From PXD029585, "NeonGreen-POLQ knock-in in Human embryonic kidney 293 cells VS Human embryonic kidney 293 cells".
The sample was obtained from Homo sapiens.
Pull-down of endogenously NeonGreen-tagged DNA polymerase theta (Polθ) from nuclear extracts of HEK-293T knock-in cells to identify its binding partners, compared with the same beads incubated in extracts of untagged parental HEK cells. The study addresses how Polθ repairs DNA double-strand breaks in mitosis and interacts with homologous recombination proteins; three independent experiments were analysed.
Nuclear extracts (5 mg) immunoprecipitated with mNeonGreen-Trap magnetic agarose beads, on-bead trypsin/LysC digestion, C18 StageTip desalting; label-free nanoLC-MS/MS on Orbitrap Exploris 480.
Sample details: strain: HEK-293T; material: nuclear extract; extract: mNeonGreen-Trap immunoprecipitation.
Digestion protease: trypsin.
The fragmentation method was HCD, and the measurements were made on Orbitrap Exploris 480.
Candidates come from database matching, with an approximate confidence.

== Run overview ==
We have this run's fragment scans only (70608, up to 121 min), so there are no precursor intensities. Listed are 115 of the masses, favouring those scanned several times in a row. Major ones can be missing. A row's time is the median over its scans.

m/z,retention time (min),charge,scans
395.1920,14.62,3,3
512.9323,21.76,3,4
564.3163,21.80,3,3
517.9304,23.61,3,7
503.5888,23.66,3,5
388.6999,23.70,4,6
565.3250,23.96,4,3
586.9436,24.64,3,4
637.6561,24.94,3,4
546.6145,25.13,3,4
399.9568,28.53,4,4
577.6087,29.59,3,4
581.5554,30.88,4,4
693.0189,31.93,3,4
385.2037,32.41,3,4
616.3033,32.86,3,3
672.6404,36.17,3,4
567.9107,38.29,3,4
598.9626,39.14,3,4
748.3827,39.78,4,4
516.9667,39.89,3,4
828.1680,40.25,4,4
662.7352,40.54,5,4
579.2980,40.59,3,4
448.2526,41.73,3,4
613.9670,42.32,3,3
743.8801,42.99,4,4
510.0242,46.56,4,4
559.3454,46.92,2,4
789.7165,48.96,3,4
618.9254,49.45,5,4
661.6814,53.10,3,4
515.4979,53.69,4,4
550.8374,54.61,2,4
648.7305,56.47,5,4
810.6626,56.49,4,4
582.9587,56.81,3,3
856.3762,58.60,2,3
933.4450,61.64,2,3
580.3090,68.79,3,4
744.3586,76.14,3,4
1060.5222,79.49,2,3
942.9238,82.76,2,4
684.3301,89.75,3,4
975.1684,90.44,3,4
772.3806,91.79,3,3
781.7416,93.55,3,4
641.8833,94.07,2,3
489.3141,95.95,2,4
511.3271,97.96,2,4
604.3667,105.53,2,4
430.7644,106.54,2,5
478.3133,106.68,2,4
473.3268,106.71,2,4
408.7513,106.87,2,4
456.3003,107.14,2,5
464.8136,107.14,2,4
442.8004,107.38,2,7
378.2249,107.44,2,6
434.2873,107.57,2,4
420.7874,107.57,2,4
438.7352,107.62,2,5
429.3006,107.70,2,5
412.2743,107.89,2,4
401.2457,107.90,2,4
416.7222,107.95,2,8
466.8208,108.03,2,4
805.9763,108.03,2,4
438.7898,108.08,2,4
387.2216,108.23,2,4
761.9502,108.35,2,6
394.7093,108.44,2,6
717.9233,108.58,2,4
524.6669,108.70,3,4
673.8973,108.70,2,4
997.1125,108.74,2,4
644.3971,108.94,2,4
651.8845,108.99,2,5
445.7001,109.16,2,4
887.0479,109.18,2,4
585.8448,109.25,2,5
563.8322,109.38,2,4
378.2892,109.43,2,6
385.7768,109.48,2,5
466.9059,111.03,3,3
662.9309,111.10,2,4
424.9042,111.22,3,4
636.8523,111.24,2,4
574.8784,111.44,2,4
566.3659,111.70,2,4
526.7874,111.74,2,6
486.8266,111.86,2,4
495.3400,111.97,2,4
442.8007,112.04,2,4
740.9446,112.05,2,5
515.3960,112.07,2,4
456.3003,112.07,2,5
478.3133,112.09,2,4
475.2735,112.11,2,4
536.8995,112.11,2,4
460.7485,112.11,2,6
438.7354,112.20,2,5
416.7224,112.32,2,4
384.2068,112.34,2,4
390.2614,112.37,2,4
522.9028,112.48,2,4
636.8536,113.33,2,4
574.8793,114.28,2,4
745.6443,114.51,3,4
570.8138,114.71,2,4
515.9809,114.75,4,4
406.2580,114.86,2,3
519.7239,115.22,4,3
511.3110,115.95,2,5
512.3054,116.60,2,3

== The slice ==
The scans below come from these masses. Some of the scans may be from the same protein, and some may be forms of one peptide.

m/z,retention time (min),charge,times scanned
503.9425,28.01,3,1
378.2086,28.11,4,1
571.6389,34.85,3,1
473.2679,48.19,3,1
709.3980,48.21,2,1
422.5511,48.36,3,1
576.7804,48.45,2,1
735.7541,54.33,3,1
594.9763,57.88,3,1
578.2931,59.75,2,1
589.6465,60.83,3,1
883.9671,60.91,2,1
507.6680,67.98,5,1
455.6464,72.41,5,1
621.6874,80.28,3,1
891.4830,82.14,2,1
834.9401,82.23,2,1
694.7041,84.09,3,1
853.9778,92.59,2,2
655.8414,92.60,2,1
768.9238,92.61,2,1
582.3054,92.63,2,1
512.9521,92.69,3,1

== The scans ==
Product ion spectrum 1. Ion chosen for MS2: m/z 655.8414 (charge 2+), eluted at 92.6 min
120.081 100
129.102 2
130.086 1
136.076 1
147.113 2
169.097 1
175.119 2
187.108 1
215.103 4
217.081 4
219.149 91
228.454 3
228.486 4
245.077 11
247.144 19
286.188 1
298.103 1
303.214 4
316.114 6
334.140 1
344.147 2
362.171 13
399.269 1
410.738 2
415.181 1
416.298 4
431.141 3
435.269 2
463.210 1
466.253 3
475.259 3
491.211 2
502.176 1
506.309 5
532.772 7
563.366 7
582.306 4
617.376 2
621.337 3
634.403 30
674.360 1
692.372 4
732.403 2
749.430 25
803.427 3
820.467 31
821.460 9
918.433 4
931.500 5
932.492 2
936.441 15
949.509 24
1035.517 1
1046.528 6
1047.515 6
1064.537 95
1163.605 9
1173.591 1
Fragment matches: Imm-F at 120.08 | y1-H2O at 129.10 | y1-NH3 at 130.09 | y1 at 147.11 | int. VD-CO at 187.11 | int. VD at 215.10 | int. DE-CO at 217.08 | a2 at 219.15 | int. DE at 245.08 | b2 at 247.14 | y2-NH3 at 286.19 | int. DEA-H2O at 298.10 | y2 at 303.21 | int. DEA at 316.11 | int. DAF at 334.14 | int. VDE at 344.15 | b3 at 362.17 | y3-NH3 at 399.27 | y7^2+ at 410.74 | int. VDEA at 415.18 | y3 at 416.30 | int. DEAD at 431.14 | y8-H2O^2+ at 466.25 | y8^2+ at 475.26 | b4 at 491.21 | y9^2+ at 532.77 | y4 at 563.37 | y10^2+ at 582.31 | y5-NH3 at 617.38 | y5 at 634.40 | y6-NH3 at 732.40 | y6 at 749.43 | y7 at 820.47 | y8-H2O at 931.50 | y8-NH3 at 932.49 | y8 at 949.51 | y9-H2O at 1046.53 | y9-NH3 at 1047.52 | y9 at 1064.54 | y10 at 1163.61
Matches:
#1 FVDEADAFLRK (0.99)
Protein: ATPase family AAA domain-containing protein 3A (ATAD3A, Q9NVI7) (or a close relative)

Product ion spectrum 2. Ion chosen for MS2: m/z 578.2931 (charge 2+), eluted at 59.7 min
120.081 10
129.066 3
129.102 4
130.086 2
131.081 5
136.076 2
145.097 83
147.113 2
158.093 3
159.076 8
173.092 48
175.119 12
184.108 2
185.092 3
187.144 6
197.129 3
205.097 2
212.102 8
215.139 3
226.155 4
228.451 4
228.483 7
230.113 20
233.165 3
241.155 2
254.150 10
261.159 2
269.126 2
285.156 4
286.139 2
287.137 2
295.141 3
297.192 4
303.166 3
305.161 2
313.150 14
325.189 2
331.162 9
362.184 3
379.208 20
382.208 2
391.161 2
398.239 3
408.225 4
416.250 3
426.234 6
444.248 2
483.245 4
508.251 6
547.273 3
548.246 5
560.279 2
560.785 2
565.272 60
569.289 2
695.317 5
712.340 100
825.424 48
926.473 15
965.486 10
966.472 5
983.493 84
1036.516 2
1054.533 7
Fragment matches: Imm-F at 120.08 | int. AG at 129.07 | int. GT-CO at 131.08 | a2 at 145.10 | y1-NH3 at 158.09 | int. GT at 159.08 | b2 at 173.09 | y1 at 175.12 | int. TL-CO at 187.14 | int. TL-H2O at 197.13 | int. FG at 205.10 | b3-H2O at 212.10 | int. TL at 215.14 | b3 at 230.11 | int. LF-CO at 233.17 | int. LF at 261.16 | a4 at 303.17 | y2-NH3 at 305.16 | b4-H2O at 313.15 | b4 at 331.16 | y3-NH3 at 362.18 | y3 at 379.21 | int. FGEG at 391.16 | a5 at 416.25 | b5-H2O at 426.23 | b5 at 444.25 | y9-H2O^2+ at 483.25 | y4 at 508.25 | y5-NH3 at 548.25 | y5 at 565.27 | precursor-H2O^2+ at 569.29 | y6-NH3 at 695.32 | y6 at 712.34 | y7 at 825.42 | y8 at 926.47 | y9-H2O at 965.49 | y9-NH3 at 966.47 | y9 at 983.49 | y10-H2O at 1036.52 | y10 at 1054.53
Matches:
#1 TAGTLFGEGFR (0.99)
Protein: ATPase family AAA domain-containing protein 3A (ATAD3A, Q9NVI7) (or a close relative)

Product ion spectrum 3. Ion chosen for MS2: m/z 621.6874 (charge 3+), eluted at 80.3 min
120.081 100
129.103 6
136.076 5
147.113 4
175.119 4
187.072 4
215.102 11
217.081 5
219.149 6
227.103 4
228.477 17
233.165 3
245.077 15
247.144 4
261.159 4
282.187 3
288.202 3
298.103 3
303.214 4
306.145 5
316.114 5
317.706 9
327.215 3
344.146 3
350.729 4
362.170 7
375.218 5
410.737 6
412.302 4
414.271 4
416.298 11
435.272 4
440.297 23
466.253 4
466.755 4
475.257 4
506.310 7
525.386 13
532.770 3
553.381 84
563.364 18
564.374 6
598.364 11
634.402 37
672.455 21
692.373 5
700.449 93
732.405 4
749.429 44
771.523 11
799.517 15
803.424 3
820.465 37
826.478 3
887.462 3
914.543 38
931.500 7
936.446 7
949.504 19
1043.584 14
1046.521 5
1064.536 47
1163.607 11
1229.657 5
Relative to scan 1, the neutral mass is about 552.37 Da heavier. Recurring here: scan 1's y6, y7, y7^2+, y8, y8^2+, y9, y9^2+ and y10. Shifted by that mass: scan 1's b2 to 799.52 (b7 here), b3 to 914.54 (b8 here), b4 to 1043.58 (b9 here).
Fragment matches: Imm-F at 120.08 | y1-H2O at 129.10 | y1 at 147.11 | int. AD at 187.07 | int. VD at 215.10 | int. DE-CO at 217.08 | int. FV-CO at 219.15 | int. LF-CO at 233.17 | int. DE at 245.08 | int. FV at 247.14 | int. LF at 261.16 | y4^2+ at 282.19 | int. DEA-H2O at 298.10 | y2 at 303.21 | int. DEA at 316.11 | y5^2+ at 317.71 | b3 at 327.22 | int. VDE at 344.15 | b6^2+ at 350.73 | int. FVD at 362.17 | y6^2+ at 375.22 | y7^2+ at 410.74 | a4 at 412.30 | y3 at 416.30 | b4 at 440.30 | y8-H2O^2+ at 466.25 | y8-H2O^2+ isotope at 466.76 | y8^2+ at 475.26 | a5 at 525.39 | y9^2+ at 532.77 | b5 at 553.38 | y4 at 563.36 | y5 at 634.40 | a6 at 672.46 | b6 at 700.45 | y6-NH3 at 732.41 | y6 at 749.43 | a7 at 771.52 | b7 at 799.52 | y7 at 820.47 | b8 at 914.54 | y8-H2O at 931.50 | y8 at 949.50 | b9 at 1043.58 | y9-H2O at 1046.52 | y9 at 1064.54 | y10 at 1163.61 | b11 at 1229.66
Matches:
#1 RGLLLFVDEADAFLRK (0.99)
Protein: ATPase family AAA domain-containing protein 3A (ATAD3A, Q9NVI7) (or a close relative)

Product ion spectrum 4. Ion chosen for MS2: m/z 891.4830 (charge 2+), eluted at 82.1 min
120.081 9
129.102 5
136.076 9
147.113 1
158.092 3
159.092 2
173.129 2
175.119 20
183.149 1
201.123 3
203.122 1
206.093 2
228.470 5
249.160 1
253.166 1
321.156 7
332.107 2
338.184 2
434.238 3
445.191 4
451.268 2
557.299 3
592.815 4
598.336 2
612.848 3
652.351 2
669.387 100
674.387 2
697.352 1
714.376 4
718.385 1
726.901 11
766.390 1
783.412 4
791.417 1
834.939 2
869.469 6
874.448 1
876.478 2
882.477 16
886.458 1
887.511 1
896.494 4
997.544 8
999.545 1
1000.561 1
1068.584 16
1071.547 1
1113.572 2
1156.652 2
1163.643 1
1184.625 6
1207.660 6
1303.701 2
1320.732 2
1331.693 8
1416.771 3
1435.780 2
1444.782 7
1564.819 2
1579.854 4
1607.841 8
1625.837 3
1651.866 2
Fragment matches: Imm-F at 120.08 | Imm-Y at 136.08 | y1-NH3 at 158.09 | a2 at 173.13 | y1 at 175.12 | b2 at 201.12 | y2-NH3 at 321.16 | int. SED at 332.11 | y2 at 338.18 | y3-NH3 at 434.24 | b4 at 445.19 | y3 at 451.27 | b10^2+ at 557.30 | b11^2+ at 592.82 | y4 at 598.34 | y10^2+ at 612.85 | y5-NH3 at 652.35 | y11^2+ at 669.39 | b6-NH3 at 697.35 | b6 at 714.38 | y12-NH3^2+ at 718.39 | y12^2+ at 726.90 | y6-NH3 at 766.39 | y6 at 783.41 | y13^2+ at 791.42 | y14^2+ at 834.94 | precursor-H2O^2+ at 882.48 | b8 at 886.46 | y7 at 896.49 | y8 at 997.54 | b9 at 999.55 | y9 at 1068.58 | b11 at 1184.63 | y10-NH3 at 1207.66 | a12 at 1303.70 | y11-NH3 at 1320.73 | b12 at 1331.69 | y12-NH3 at 1435.78 | b13 at 1444.78 | y13-NH3 at 1564.82 | a14 at 1579.85 | b14 at 1607.84
Matches:
#1 ISEDLRATLNAFLYR (0.99)
Protein: ATPase family AAA domain-containing protein 3A (ATAD3A, Q9NVI7) (or a close relative)

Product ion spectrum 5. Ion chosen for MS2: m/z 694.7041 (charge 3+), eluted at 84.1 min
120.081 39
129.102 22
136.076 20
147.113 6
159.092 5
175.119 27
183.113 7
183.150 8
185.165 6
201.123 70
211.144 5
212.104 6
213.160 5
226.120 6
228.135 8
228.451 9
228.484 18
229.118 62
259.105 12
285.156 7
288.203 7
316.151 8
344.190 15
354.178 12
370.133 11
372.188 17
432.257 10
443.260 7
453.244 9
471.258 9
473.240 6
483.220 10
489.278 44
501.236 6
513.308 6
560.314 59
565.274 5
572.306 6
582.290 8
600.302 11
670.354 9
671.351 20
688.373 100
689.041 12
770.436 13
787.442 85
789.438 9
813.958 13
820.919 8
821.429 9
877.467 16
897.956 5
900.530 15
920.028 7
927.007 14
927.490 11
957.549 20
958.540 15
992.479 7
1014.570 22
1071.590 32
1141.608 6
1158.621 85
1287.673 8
Fragment matches: Imm-F at 120.08 | y1 at 175.12 | b2-H2O at 212.10 | y5 at 565.27 | y15^2+ at 820.92 | y16^2+ at 877.47 | y17^2+ at 927.01
Matches:
#1 QTVLESIRTAGTLFGEGFR (0.90)
Protein: ATPase family AAA domain-containing protein 3A (ATAD3A, Q9NVI7) (or a close relative)

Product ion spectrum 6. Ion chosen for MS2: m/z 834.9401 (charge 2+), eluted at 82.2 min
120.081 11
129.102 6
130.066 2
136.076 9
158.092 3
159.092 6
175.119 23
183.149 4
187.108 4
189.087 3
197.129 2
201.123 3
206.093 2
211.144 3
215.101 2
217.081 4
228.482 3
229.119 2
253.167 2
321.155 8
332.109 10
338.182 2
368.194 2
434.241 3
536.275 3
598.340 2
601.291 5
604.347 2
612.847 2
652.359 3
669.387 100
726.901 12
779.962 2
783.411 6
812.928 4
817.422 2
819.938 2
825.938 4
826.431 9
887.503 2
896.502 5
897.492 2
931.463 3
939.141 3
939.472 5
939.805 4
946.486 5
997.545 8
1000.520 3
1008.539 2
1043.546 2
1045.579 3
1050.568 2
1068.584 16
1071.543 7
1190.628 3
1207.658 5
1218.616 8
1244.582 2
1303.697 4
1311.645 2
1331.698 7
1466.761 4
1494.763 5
Compared with scan 4, this peptide measures about 113.09 Da lighter. Recurring here: scan 4's y4, y6, y7, y8, y9, y10^2+, y11^2+ and y12^2+. Moved by the same mass, divided by the ion's charge: scan 4's b4 to 332.11 (b3 here), b6 to 601.29 (b5 here), b11 to 1071.54 (b10 here), b11^2+ to 536.28 (b10^2+ here), b12 to 1218.62 (b11 here).
Fragment matches: Imm-F at 120.08 | Imm-Y at 136.08 | y1-NH3 at 158.09 | y1 at 175.12 | a2 at 189.09 | int. DL-CO at 201.12 | b2 at 217.08 | int. DL at 229.12 | y2-NH3 at 321.16 | b3 at 332.11 | y2 at 338.18 | y3-NH3 at 434.24 | b10^2+ at 536.28 | y4 at 598.34 | b5 at 601.29 | y10^2+ at 612.85 | y11^2+ at 669.39 | y12^2+ at 726.90 | y6 at 783.41 | precursor-H2O^2+ at 825.94 | precursor-NH3^2+ at 826.43 | y7 at 896.50 | y8 at 997.55 | a10 at 1043.55 | y9-H2O at 1050.57 | y9 at 1068.58 | b10 at 1071.54 | y10-NH3 at 1207.66 | b11 at 1218.62 | a12 at 1303.70 | b12 at 1331.70 | a13 at 1466.76 | b13 at 1494.76
Matches:
#1 SEDLRATLNAFLYR (0.99)
Protein: ATPase family AAA domain-containing protein 3A (ATAD3A, Q9NVI7) (or a close relative)

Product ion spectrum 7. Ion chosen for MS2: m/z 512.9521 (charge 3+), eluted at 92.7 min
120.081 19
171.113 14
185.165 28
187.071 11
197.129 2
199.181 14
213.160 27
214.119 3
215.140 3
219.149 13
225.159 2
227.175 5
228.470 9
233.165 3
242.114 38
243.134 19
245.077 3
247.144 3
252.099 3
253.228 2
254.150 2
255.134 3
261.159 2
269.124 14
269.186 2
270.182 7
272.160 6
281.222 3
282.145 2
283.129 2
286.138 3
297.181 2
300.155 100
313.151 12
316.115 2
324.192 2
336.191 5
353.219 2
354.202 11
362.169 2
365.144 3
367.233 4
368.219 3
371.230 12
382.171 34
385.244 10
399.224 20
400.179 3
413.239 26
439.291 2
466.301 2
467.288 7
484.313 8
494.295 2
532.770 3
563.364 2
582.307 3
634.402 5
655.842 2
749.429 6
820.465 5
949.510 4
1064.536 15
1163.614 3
Compared with scan 1, this peptide measures about 226.17 Da heavier. The peaks in common include that scan's y5, y6, y7, y8, y9, y9^2+, y10 and y10^2+.
Fragment matches: Imm-F at 120.08 | a2 at 199.18 | b2 at 227.18 | y9^2+ at 532.77 | y4 at 563.36 | y10^2+ at 582.31 | y5 at 634.40 | y11^2+ at 655.84 | y6 at 749.43 | y7 at 820.47 | y8 at 949.51 | y9 at 1064.54 | y10 at 1163.61
Matches:
#1 LLFVDEADAFLRK (0.90)
Protein: ATPase family AAA domain-containing protein 3A (ATAD3A, Q9NVI7) (or a close relative)

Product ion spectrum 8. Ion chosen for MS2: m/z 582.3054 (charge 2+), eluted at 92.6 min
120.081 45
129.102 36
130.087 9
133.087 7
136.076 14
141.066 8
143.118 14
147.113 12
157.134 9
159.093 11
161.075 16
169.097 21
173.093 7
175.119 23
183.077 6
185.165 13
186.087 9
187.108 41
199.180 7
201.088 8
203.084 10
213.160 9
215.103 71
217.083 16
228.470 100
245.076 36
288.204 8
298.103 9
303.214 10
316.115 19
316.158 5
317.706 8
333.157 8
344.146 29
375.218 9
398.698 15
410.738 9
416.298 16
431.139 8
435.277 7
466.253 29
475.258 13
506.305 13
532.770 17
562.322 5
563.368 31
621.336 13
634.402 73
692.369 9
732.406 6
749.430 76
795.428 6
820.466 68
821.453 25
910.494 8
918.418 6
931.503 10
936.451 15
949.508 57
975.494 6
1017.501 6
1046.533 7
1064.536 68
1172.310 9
Against scan 1, this peptide measures about 147.07 Da lighter. Recurring here: that scan's y5, y6, y7, y7^2+, y8, y8^2+, y9 and y9^2+. Moved by the same mass: scan 1's b3 to 215.10 (b2 here), b4 to 344.15 (b3 here).
Fragment matches: Imm-F at 120.08 | y1-H2O at 129.10 | y1-NH3 at 130.09 | y1 at 147.11 | int. EA-CO at 173.09 | int. EA-H2O at 183.08 | a2 at 187.11 | int. EA at 201.09 | b2 at 215.10 | int. DE-CO at 217.08 | int. DE at 245.08 | int. DEA-H2O at 298.10 | y2 at 303.21 | int. DEA at 316.12 | y5^2+ at 317.71 | b3 at 344.15 | y6^2+ at 375.22 | y7^2+ at 410.74 | y3 at 416.30 | int. DEAD at 431.14 | y8-H2O^2+ at 466.25 | y8^2+ at 475.26 | y9^2+ at 532.77 | y4 at 563.37 | y5 at 634.40 | y6-NH3 at 732.41 | y6 at 749.43 | y7 at 820.47 | y8-H2O at 931.50 | y8 at 949.51 | b9 at 1017.50 | y9-H2O at 1046.53 | y9 at 1064.54
Matches:
#1 VDEADAFLRK (0.99)
Protein: ATPase family AAA domain-containing protein 3A (ATAD3A, Q9NVI7) (or a close relative)

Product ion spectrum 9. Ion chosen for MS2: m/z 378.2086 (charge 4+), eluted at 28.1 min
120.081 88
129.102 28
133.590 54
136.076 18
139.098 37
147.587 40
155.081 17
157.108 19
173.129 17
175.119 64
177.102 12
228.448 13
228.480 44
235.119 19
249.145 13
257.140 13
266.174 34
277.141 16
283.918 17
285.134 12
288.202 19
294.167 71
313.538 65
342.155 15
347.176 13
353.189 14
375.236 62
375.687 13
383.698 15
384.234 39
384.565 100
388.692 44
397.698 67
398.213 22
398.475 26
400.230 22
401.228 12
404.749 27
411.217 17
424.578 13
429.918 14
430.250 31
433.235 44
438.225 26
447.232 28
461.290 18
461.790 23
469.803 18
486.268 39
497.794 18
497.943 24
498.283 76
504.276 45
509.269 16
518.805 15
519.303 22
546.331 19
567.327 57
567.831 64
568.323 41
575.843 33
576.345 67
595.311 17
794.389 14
Fragment matches: y1-H2O at 157.11 | y1 at 175.12 | y2 at 288.20 | b6^2+ at 347.18 | y3 at 375.24 | b7-H2O^2+ at 388.69 | b7^2+ at 397.70 | b8-H2O^2+ at 438.23 | b8^2+ at 447.23 | y4-H2O at 486.27 | y4 at 504.28 | b7 at 794.39
Matches:
#1 AAEHRQTVLESIR (0.99)
Protein: ATPase family AAA domain-containing protein 3A (ATAD3A, Q9NVI7)

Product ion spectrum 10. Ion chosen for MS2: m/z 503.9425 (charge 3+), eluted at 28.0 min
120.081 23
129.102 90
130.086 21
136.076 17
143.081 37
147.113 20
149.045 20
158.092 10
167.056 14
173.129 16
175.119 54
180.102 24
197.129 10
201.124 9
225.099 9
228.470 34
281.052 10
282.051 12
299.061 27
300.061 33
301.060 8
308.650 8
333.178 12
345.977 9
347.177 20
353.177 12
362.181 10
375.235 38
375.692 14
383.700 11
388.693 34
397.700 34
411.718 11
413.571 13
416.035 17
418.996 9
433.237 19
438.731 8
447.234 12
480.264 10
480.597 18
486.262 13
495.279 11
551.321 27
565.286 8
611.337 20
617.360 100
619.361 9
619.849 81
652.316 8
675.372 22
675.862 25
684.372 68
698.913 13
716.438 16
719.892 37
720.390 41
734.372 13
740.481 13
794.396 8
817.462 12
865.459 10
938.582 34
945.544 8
Same neutral mass as scan 9, in a different charge state and at about the same time. Recurring here: scan 9's b6^2+, b7, b7^2+, b8^2+, y1 and y3.
Fragment matches: b2 at 143.08 | y1-NH3 at 158.09 | int. TV-CO at 173.13 | y1 at 175.12 | int. TV at 201.12 | b6^2+ at 347.18 | y3 at 375.24 | b7-H2O^2+ at 388.69 | b7^2+ at 397.70 | y10^3+ at 413.57 | b8^2+ at 447.23 | y12^3+ at 480.26 | y4-H2O at 486.26 | y9^2+ at 551.32 | b5 at 565.29 | y10-NH3^2+ at 611.34 | y5 at 617.36 | y10^2+ at 619.85 | y11-H2O^2+ at 675.37 | y11-NH3^2+ at 675.86 | y11^2+ at 684.37 | y6 at 716.44 | y12^2+ at 719.89 | y12^2+ isotope at 720.39 | b7 at 794.40 | y8 at 945.54
Matches:
#1 AAEHRQTVLESIR (0.99)
Protein: ATPase family AAA domain-containing protein 3A (ATAD3A, Q9NVI7)

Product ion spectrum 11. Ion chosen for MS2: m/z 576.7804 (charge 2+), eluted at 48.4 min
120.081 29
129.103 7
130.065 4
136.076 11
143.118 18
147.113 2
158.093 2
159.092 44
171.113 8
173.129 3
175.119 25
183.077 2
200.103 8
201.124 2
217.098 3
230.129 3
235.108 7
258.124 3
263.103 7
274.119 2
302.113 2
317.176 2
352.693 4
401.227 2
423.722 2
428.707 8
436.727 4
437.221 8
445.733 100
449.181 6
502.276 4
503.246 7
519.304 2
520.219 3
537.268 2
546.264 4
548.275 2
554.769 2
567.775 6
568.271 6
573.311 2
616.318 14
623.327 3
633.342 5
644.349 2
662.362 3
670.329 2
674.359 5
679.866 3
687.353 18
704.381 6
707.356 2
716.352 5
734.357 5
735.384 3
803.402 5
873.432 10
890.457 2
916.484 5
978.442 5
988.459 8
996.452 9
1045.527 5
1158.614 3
Fragment matches: Imm-F at 120.08 | y1-NH3 at 158.09 | Imm-W at 159.09 | y1 at 175.12 | int. WA-CO at 230.13 | a2 at 235.11 | int. WA at 258.12 | b2 at 263.10 | int. DW-CO at 274.12 | int. DW at 302.11 | y5^2+ at 317.18 | y6^2+ at 352.69 | y3-NH3 at 401.23 | y7-H2O^2+ at 436.73 | y7-NH3^2+ at 437.22 | y7^2+ at 445.73 | b3 at 449.18 | y4-NH3 at 502.28 | y8^2+ at 503.25 | y4 at 519.30 | b4 at 520.22 | precursor-H2O^2+ at 567.78 | precursor-NH3^2+ at 568.27 | y5-NH3 at 616.32 | y5 at 633.34 | y6-NH3 at 687.35 | y6 at 704.38 | y7-NH3 at 873.43 | y7 at 890.46 | b8 at 978.44 | y8-NH3 at 988.46
Matches:
#1 FDWANTSRR (0.99)
Protein: ATPase family AAA domain-containing protein 3A (ATAD3A, Q9NVI7) (or a close relative)

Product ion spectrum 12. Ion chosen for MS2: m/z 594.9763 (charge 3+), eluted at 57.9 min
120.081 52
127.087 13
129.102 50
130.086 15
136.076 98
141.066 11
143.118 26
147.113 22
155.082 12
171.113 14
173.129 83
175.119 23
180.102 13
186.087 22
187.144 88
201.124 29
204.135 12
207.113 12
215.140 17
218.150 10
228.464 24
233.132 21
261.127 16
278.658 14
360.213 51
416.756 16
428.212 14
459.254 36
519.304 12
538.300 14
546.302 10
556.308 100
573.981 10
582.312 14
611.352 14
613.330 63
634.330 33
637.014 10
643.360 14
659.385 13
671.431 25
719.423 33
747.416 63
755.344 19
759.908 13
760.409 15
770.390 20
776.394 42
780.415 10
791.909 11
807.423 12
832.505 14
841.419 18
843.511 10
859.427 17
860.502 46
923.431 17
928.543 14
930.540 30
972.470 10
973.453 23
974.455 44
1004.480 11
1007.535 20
Fragment matches: int. GP-CO at 127.09 | y1-H2O at 129.10 | y1-NH3 at 130.09 | Imm-Y at 136.08 | y1 at 147.11 | int. GP at 155.08 | a2 at 173.13 | b2 at 201.12 | y2 at 204.14 | y6^2+ at 278.66 | y5 at 459.25 | y6-H2O at 538.30 | y6 at 556.31 | y7 at 613.33 | b5 at 634.33 | a6 at 719.42 | b6 at 747.42 | y14-CH4SO^2+ at 759.91 | y14-CH4SO^2+ isotope at 760.41 | y8 at 776.39 | y14^2+ at 791.91 | a7 at 832.51 | y9-CH4SO at 859.43 | b7 at 860.50 | y9 at 923.43 | b8 at 1007.54
Matches:
#1 SLYRNILM[Oxidation]YGPPGTGK (0.99)
Protein: ATPase family AAA domain-containing protein 3A (ATAD3A, Q9NVI7)
Another precursor seems to contribute: M[Oxidation]LSALLTGVNR [z=2] - y1 at 175.12 | b2 at 261.13 | y5 at 546.30 | y6 at 659.39 | y8 at 843.51 | y9 at 930.54

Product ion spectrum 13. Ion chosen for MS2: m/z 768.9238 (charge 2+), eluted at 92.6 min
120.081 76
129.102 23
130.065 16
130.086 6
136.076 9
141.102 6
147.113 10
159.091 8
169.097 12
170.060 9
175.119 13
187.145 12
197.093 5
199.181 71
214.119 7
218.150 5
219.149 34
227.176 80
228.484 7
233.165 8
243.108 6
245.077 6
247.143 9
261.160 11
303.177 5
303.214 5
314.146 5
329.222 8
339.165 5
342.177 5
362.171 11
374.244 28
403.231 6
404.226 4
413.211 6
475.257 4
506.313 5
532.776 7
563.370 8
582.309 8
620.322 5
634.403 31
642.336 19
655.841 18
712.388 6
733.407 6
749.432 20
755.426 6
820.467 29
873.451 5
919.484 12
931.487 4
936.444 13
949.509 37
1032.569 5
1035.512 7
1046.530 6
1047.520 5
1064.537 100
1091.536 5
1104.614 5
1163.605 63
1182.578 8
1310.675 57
The same neutral mass as scan 7, at another charge and at about the same time. The peaks in common include scan 7's y6, y7, y8, y9, y9^2+, y10, y10^2+ and y11^2+.
Fragment matches: Imm-F at 120.08 | y1-H2O at 129.10 | y1-NH3 at 130.09 | y1 at 147.11 | a2 at 199.18 | int. FV-CO at 219.15 | b2 at 227.18 | int. LF-CO at 233.17 | int. DE at 245.08 | int. FV at 247.14 | int. LF at 261.16 | y2 at 303.21 | int. FVD at 362.17 | b3 at 374.24 | y8^2+ at 475.26 | y9^2+ at 532.78 | y4 at 563.37 | y10^2+ at 582.31 | y5 at 634.40 | y11^2+ at 655.84 | y12^2+ at 712.39 | y6 at 749.43 | y7 at 820.47 | y8 at 949.51 | y9-H2O at 1046.53 | y9-NH3 at 1047.52 | y9 at 1064.54 | y10 at 1163.61 | y11 at 1310.68
Matches:
#1 LLFVDEADAFLRK (0.99)
Protein: ATPase family AAA domain-containing protein 3A (ATAD3A, Q9NVI7) (or a close relative)

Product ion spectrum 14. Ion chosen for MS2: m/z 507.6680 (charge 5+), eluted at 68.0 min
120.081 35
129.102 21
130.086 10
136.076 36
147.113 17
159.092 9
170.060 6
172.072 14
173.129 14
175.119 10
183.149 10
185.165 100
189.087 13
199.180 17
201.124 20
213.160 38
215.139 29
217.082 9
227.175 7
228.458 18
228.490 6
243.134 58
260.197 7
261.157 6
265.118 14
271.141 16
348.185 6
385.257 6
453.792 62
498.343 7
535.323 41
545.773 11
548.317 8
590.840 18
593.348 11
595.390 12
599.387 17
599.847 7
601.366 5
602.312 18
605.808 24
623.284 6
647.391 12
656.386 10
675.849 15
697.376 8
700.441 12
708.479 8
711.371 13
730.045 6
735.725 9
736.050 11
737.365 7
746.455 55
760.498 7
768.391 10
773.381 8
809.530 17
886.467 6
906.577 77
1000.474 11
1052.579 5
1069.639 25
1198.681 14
Fragment matches: Imm-F at 120.08 | y1-H2O at 129.10 | y1-NH3 at 130.09 | Imm-Y at 136.08 | y1 at 147.11 | a2 at 173.13 | b2 at 201.12 | y2 at 261.16 | y3 at 348.19 | y9^2+ at 545.77 | y10^2+ at 602.31 | y11^2+ at 675.85 | y18^3+ at 697.38 | y12^2+ at 711.37 | y19^3+ at 735.73 | y13^2+ at 768.39 | b8 at 886.47
Matches:
#1 ISEDLRATLNAFLYRTGQHSNK (0.99)
Protein: ATPase family AAA domain-containing protein 3A (ATAD3A, Q9NVI7) (or a close relative)
Another precursor seems to contribute: VIIEYPTLHVVLK [z=3] - b2 at 213.16 | y2 at 260.20 | y5 at 595.39 | y6 at 708.48 | y7 at 809.53 | y8 at 906.58 | y9 at 1069.64 | y10 at 1198.68

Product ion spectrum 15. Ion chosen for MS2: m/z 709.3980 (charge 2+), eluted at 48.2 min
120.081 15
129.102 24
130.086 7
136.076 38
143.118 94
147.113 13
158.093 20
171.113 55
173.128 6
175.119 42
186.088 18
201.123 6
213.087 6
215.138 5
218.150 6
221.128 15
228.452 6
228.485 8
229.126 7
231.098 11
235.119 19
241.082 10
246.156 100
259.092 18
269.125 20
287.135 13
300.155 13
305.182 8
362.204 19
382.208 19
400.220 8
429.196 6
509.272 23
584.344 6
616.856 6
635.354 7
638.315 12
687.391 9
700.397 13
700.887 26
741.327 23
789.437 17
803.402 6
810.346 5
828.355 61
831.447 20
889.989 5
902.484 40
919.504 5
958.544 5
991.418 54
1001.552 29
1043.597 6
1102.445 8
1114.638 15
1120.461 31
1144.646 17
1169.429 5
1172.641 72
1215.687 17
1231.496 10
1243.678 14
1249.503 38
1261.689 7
Fragment matches: Imm-F at 120.08 | int. VA-CO at 143.12 | a2 at 158.09 | int. VA at 171.11 | y1 at 175.12 | b2 at 186.09 | int. TL at 215.14 | y2-NH3 at 229.13 | y2 at 246.16 | b3-H2O at 269.13 | b3 at 287.14 | b4-H2O at 382.21 | b4 at 400.22 | y11^2+ at 616.86 | y5 at 635.35 | precursor-H2O^2+ at 700.40 | precursor-NH3^2+ at 700.89 | y7-NH3 at 831.45 | y8-NH3 at 902.48 | y8 at 919.50 | y9-NH3 at 1001.55 | b10 at 1043.60 | y10-NH3 at 1114.64 | a11 at 1144.65 | b11 at 1172.64 | y11-NH3 at 1215.69 | b12 at 1243.68
Matches:
#1 NATLVAGRFIEAR (0.99)
Protein: ATPase family AAA domain-containing protein 3A (ATAD3A, Q9NVI7)

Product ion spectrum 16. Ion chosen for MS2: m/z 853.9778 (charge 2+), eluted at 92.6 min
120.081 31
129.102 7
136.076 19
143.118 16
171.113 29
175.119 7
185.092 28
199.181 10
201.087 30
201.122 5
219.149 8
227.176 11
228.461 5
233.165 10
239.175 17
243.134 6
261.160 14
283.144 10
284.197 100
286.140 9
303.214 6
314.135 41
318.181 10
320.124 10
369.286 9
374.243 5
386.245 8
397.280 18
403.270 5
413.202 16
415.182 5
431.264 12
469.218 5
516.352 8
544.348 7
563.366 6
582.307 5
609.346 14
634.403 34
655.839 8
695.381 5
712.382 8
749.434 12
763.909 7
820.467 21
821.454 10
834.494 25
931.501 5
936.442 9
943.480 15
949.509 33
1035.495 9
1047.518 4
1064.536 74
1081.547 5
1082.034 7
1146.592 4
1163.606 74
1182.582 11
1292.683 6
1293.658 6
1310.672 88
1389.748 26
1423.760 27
Against scan 3, this peptide measures about 156.10 Da lighter. Recurring here: that scan's y2, y4, y5, y6, y7, y8, y9 and y10. Moved by the same mass: scan 3's b3 to 171.11 (b2 here), b4 to 284.20 (b3 here), b5 to 397.28 (b4 here), b6 to 544.35 (b5 here).
Fragment matches: Imm-F at 120.08 | y1-H2O at 129.10 | a2 at 143.12 | b2 at 171.11 | int. LL-CO at 199.18 | int. EA at 201.09 | int. LL at 227.18 | int. LF-CO at 233.17 | int. LF at 261.16 | b3 at 284.20 | y2 at 303.21 | a4 at 369.29 | int. LLF at 374.24 | b4 at 397.28 | int. VDEA at 415.18 | a5 at 516.35 | b5 at 544.35 | y4 at 563.37 | y10^2+ at 582.31 | y5 at 634.40 | y11^2+ at 655.84 | y12^2+ at 712.38 | y6 at 749.43 | y7 at 820.47 | y8-H2O at 931.50 | y8 at 949.51 | y9-NH3 at 1047.52 | y9 at 1064.54 | y10 at 1163.61 | y11-NH3 at 1293.66 | y11 at 1310.67 | y12 at 1423.76
Matches:
#1 GLLLFVDEADAFLRK (0.99)
Protein: ATPase family AAA domain-containing protein 3A (ATAD3A, Q9NVI7) (or a close relative)

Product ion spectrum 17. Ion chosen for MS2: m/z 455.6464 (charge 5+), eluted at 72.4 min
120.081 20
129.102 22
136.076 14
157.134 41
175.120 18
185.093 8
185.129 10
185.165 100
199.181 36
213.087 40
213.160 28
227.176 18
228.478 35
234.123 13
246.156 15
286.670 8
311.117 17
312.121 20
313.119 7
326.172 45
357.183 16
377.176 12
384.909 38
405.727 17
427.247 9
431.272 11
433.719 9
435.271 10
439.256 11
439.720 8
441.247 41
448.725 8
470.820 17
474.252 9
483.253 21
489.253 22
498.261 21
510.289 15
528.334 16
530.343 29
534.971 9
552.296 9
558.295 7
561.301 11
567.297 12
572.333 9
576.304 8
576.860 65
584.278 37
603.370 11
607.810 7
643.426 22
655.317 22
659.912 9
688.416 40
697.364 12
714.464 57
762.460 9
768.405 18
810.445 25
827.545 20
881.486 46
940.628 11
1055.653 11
Fragment matches: y1 at 175.12 | a2 at 199.18 | b2 at 227.18 | y2 at 246.16 | b7^2+ at 405.73 | y8-H2O^2+ at 439.72 | b8^2+ at 441.25 | y8^2+ at 448.73 | y9-H2O^2+ at 489.25 | y9^2+ at 498.26 | y11-H2O^2+ at 567.30 | y11^2+ at 576.30 | y13^2+ at 697.36 | b7 at 810.45 | b8 at 881.49
Matches:
#1 LLSRPQDALEGVVLSPSLEAR and an aluminium ion in place of three protons (+23.958 Da), position not fixed by the fragments (0.40)
Protein: ATPase family AAA domain-containing protein 3A (ATAD3A, Q9NVI7), if the peptide is right

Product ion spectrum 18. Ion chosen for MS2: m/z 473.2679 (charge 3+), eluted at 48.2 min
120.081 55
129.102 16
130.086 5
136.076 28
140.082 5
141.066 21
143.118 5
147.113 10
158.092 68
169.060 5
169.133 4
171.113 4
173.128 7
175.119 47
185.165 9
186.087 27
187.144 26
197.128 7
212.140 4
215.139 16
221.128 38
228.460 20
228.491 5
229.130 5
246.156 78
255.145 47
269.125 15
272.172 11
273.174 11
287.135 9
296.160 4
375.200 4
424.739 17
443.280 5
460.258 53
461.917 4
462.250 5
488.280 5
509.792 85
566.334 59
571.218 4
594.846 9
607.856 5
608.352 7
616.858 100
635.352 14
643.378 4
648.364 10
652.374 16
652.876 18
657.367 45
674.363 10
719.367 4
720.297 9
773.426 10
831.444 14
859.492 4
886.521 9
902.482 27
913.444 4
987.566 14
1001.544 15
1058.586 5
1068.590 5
The same neutral mass as scan 15, at another charge and at about the same time. Recurring here: scan 15's b2, b3, y1, y2, y5 and y11^2+.
Fragment matches: Imm-F at 120.08 | int. VA-CO at 143.12 | a2 at 158.09 | b2-NH3 at 169.06 | int. VA at 171.11 | y1 at 175.12 | b2 at 186.09 | int. TL-CO at 187.14 | int. TL-H2O at 197.13 | int. TL at 215.14 | y2-NH3 at 229.13 | y2 at 246.16 | b3-H2O at 269.13 | b3 at 287.14 | y3 at 375.20 | y7^2+ at 424.74 | y8^2+ at 460.26 | y4 at 488.28 | y9^2+ at 509.79 | y10^2+ at 566.33 | y11-H2O^2+ at 607.86 | y11-NH3^2+ at 608.35 | y11^2+ at 616.86 | y5 at 635.35 | y12-H2O^2+ at 643.38 | y12^2+ at 652.37 | y12^2+ isotope at 652.88 | y7-NH3 at 831.44 | y8-NH3 at 902.48 | y9-NH3 at 1001.54
Matches:
#1 NATLVAGRFIEAR (0.99)
Protein: ATPase family AAA domain-containing protein 3A (ATAD3A, Q9NVI7)

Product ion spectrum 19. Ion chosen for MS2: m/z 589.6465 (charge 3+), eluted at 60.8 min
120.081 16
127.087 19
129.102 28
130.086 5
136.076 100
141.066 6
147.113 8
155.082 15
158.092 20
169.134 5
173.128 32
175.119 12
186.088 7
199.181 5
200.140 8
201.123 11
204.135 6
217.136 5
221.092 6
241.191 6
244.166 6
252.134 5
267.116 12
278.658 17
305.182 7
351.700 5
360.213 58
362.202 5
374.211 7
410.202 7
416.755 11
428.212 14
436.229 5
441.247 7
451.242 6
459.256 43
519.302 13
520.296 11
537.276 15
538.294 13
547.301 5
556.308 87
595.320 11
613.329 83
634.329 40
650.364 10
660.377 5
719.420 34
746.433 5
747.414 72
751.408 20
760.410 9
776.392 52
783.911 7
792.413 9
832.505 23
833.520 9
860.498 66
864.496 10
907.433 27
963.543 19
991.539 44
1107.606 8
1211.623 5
Compared with scan 12, this peptide measures about 15.99 Da lighter. Shared peaks include that scan's b7, y1, y2, y5, y6, y6^2+, y7 and y8. Moved by the same mass, divided by the ion's charge: scan 12's b8 to 991.54, y9 to 907.43, y14^2+ to 783.91.
Fragment matches: int. GP-CO at 127.09 | y1-H2O at 129.10 | y1-NH3 at 130.09 | Imm-Y at 136.08 | y1 at 147.11 | int. GP at 155.08 | a2 at 173.13 | b2 at 201.12 | y2 at 204.14 | int. YG at 221.09 | b4-NH3^2+ at 252.13 | y6^2+ at 278.66 | y3 at 305.18 | y4 at 362.20 | b6^2+ at 374.21 | int. PPGTG at 410.20 | y5-H2O at 441.25 | y5 at 459.26 | y6-H2O at 538.29 | int. LYRN at 547.30 | y6 at 556.31 | y7-H2O at 595.32 | y7 at 613.33 | b5 at 634.33 | a6 at 719.42 | b6 at 747.41 | y8 at 776.39 | y14^2+ at 783.91 | a7 at 832.51 | b7 at 860.50 | y9 at 907.43 | a8 at 963.54 | b8 at 991.54 | b10 at 1211.62
Matches:
#1 SLYRNILMYGPPGTGK (0.99)
Protein: ATPase family AAA domain-containing protein 3A (ATAD3A, Q9NVI7)
Another precursor seems to contribute: NASEM[Oxidation]IDKLTLTFNR [z=3] - y1 at 175.12 | b2 at 186.09 | y3 at 436.23 | y4 at 537.28 | y5 at 650.36 | y6 at 751.41 | y7 at 864.50

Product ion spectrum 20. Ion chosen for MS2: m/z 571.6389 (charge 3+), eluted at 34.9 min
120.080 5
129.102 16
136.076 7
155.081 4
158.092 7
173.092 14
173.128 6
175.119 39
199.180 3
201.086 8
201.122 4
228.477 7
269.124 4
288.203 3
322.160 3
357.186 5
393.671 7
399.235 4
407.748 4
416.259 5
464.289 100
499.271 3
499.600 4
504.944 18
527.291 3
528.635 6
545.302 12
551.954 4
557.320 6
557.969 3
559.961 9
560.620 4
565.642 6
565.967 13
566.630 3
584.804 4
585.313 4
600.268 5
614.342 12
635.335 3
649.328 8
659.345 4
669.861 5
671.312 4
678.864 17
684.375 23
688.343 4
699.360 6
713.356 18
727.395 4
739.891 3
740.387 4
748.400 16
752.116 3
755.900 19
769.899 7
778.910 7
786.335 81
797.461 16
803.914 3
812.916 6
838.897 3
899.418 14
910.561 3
Fragment matches: y1-NH3 at 158.09 | a2 at 173.09 | y1 at 175.12 | b2 at 201.09 | y2 at 288.20 | b3 at 357.19 | b7^2+ at 393.67 | y3-NH3 at 399.24 | y6^2+ at 407.75 | y3 at 416.26 | y7^2+ at 464.29 | y12^3+ at 504.94 | y4-H2O at 527.29 | y4 at 545.30 | y9^2+ at 557.32 | precursor-NH3^3+ at 565.97 | b10^2+ at 584.80 | b5 at 600.27 | y10^2+ at 614.34 | b11^2+ at 649.33 | y11-H2O^2+ at 669.86 | b6 at 671.31 | y11^2+ at 678.86 | y5-NH3 at 684.38 | b12^2+ at 713.36 | y12-NH3^2+ at 748.40 | b13^2+ at 769.90 | b7 at 786.34 | y6-NH3 at 797.46 | y13-NH3^2+ at 812.92 | b8 at 899.42
Matches:
#1 AERENADIIREQIR (0.99)
Protein: ATPase family AAA domain-containing protein 3A (ATAD3A, Q9NVI7) (or a close relative)

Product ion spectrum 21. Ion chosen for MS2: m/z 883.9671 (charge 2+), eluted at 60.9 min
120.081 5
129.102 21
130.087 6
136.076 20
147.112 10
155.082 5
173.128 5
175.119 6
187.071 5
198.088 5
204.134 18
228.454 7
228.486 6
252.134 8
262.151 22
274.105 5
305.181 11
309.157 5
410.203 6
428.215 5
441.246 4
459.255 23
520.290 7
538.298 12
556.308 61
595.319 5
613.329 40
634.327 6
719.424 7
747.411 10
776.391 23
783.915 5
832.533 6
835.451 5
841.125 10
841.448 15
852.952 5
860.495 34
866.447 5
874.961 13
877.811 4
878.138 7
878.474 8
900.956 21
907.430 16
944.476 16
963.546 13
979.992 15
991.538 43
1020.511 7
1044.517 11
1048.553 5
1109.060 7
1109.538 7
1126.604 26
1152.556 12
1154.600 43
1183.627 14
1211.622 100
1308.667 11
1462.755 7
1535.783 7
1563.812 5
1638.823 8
The same neutral mass as scan 19, in a different charge state and at about the same time. Shared peaks include that scan's y2, y3, y5, y6, y7, y8, y9 and y14^2+.
Fragment matches: y1-H2O at 129.10 | y1-NH3 at 130.09 | Imm-Y at 136.08 | y1 at 147.11 | int. GP at 155.08 | a2 at 173.13 | y2 at 204.13 | int. GPP at 252.13 | y3 at 305.18 | int. GPPG at 309.16 | int. PPGTG at 410.20 | y5-H2O at 441.25 | y5 at 459.26 | b4 at 520.29 | y6-H2O at 538.30 | y6 at 556.31 | y7-H2O at 595.32 | y7 at 613.33 | b5 at 634.33 | b6 at 747.41 | y8 at 776.39 | y14^2+ at 783.92 | b7 at 860.50 | precursor-H2O^2+ at 874.96 | y9 at 907.43 | a8 at 963.55 | b8 at 991.54 | y10 at 1020.51 | a9 at 1126.60 | b9 at 1154.60 | a10 at 1183.63 | b10 at 1211.62 | b11 at 1308.67 | b13 at 1462.76 | b14 at 1563.81
Matches:
#1 SLYRNILMYGPPGTGK (0.99)
Protein: ATPase family AAA domain-containing protein 3A (ATAD3A, Q9NVI7)

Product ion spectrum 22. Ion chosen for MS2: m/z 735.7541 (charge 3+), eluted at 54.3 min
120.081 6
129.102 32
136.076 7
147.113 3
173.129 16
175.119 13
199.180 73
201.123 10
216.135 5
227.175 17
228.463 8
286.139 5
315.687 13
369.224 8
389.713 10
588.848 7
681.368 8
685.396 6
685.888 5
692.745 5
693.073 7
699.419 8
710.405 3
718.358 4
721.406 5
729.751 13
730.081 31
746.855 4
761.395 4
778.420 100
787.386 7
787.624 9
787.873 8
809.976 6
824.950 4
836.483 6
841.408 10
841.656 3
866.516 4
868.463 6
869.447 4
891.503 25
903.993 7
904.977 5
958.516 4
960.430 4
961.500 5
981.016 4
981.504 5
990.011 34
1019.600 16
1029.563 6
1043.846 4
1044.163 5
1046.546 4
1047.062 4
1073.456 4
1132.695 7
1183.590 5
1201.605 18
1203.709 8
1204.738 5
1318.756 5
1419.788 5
Fragment matches: y1 at 175.12 | y10^2+ at 588.85 | b12^2+ at 685.40 | y18^3+ at 692.75 | y18^3+ isotope at 693.07 | y6 at 699.42 | precursor-H2O^3+ at 729.75 | precursor-NH3^3+ at 730.08 | y14^2+ at 809.98 | y7 at 836.48 | y15^2+ at 866.52 | b9 at 1029.56
Matches:
#1 ETSRITVLEALRHPIQVSR (0.90)
Protein: ATPase family AAA domain-containing protein 3A (ATAD3A, Q9NVI7) (or a close relative)

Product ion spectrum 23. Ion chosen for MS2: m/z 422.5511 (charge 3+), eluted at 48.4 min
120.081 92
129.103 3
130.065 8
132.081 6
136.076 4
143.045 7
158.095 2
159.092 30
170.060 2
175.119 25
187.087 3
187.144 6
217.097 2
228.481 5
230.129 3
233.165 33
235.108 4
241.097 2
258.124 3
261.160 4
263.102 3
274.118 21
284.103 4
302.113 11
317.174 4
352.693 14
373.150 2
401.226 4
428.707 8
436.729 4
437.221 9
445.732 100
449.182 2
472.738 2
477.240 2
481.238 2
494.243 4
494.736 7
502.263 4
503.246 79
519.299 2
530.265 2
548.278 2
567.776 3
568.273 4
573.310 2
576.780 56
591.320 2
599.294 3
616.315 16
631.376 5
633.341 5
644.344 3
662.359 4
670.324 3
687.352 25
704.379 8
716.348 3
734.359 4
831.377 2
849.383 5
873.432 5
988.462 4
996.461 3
Compared with scan 11, the neutral mass is about 113.09 Da heavier. Shared peaks include that scan's y1, y4, y5, y5^2+, y6, y6^2+, y7^2+ and y8^2+.
Fragment matches: Imm-F at 120.08 | y1-NH3 at 158.10 | Imm-W at 159.09 | y1 at 175.12 | int. WA-CO at 230.13 | a2 at 233.17 | int. FD-CO at 235.11 | int. WA at 258.12 | b2 at 261.16 | int. FD at 263.10 | int. DW-CO at 274.12 | int. DW at 302.11 | y5^2+ at 317.17 | y6^2+ at 352.69 | int. DWA at 373.15 | y3-NH3 at 401.23 | y7-H2O^2+ at 436.73 | y7-NH3^2+ at 437.22 | y7^2+ at 445.73 | int. FDW at 449.18 | y8-H2O^2+ at 494.24 | y8-NH3^2+ at 494.74 | y8^2+ at 503.25 | y4 at 519.30 | y9-H2O^2+ at 567.78 | y9-H2O^2+ isotope at 568.27 | y9^2+ at 576.78 | y5-NH3 at 616.32 | y5 at 633.34 | y6-NH3 at 687.35 | y6 at 704.38 | y7-NH3 at 873.43 | y8-NH3 at 988.46
Matches:
#1 LFDWANTSRR (0.99)
Protein: ATPase family AAA domain-containing protein 3A (ATAD3A, Q9NVI7) (or a close relative)

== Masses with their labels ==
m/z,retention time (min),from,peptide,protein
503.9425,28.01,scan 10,AAEHRQTVLESIR,ATAD3A
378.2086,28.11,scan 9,AAEHRQTVLESIR,ATAD3A
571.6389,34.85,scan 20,AERENADIIREQIR,ATAD3A (or a close relative)
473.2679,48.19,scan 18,NATLVAGRFIEAR,ATAD3A
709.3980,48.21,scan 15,NATLVAGRFIEAR,ATAD3A
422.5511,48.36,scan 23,LFDWANTSRR,ATAD3A (or a close relative)
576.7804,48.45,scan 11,FDWANTSRR,ATAD3A (or a close relative)
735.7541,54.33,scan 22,ETSRITVLEALRHPIQVSR,ATAD3A (or a close relative)
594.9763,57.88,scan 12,SLYRNILM[Oxidation]YGPPGTGK,ATAD3A
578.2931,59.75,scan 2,TAGTLFGEGFR,ATAD3A (or a close relative)
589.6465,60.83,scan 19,SLYRNILMYGPPGTGK,ATAD3A
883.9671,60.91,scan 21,SLYRNILMYGPPGTGK,ATAD3A
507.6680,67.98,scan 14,ISEDLRATLNAFLYRTGQHSNK,ATAD3A (or a close relative)
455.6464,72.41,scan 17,LLSRPQDALEGVVLSPSLEAR + an aluminium ion in place of three protons (+23.958 Da) (site open) (only a guess),"ATAD3A, if the peptide is right"
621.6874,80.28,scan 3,RGLLLFVDEADAFLRK,ATAD3A (or a close relative)
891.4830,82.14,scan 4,ISEDLRATLNAFLYR,ATAD3A (or a close relative)
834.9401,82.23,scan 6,SEDLRATLNAFLYR,ATAD3A (or a close relative)
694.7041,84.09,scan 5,QTVLESIRTAGTLFGEGFR,ATAD3A (or a close relative)
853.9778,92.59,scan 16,GLLLFVDEADAFLRK,ATAD3A (or a close relative)
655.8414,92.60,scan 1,FVDEADAFLRK,ATAD3A (or a close relative)
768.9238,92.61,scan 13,LLFVDEADAFLRK,ATAD3A (or a close relative)
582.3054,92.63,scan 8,VDEADAFLRK,ATAD3A (or a close relative)
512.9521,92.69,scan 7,LLFVDEADAFLRK,ATAD3A (or a close relative)

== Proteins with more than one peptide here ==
- Scans 1, 2, 3, 4, 5, 6, 7, 8, 9, 10, 11, 12, 13, 14, 15, 16, 18, 19, 20, 21, 22 and 23: 17 peptides of ATPase family AAA domain-containing protein 3A (ATAD3A, Q9NVI7). These scans cover residues 199-212, 215-238, 266-278, 287-305, 343-358, 395-419 and 425-446 of its 586 residues. 14 of the peptides could also come from a close relative. Scan 17 may belong here too.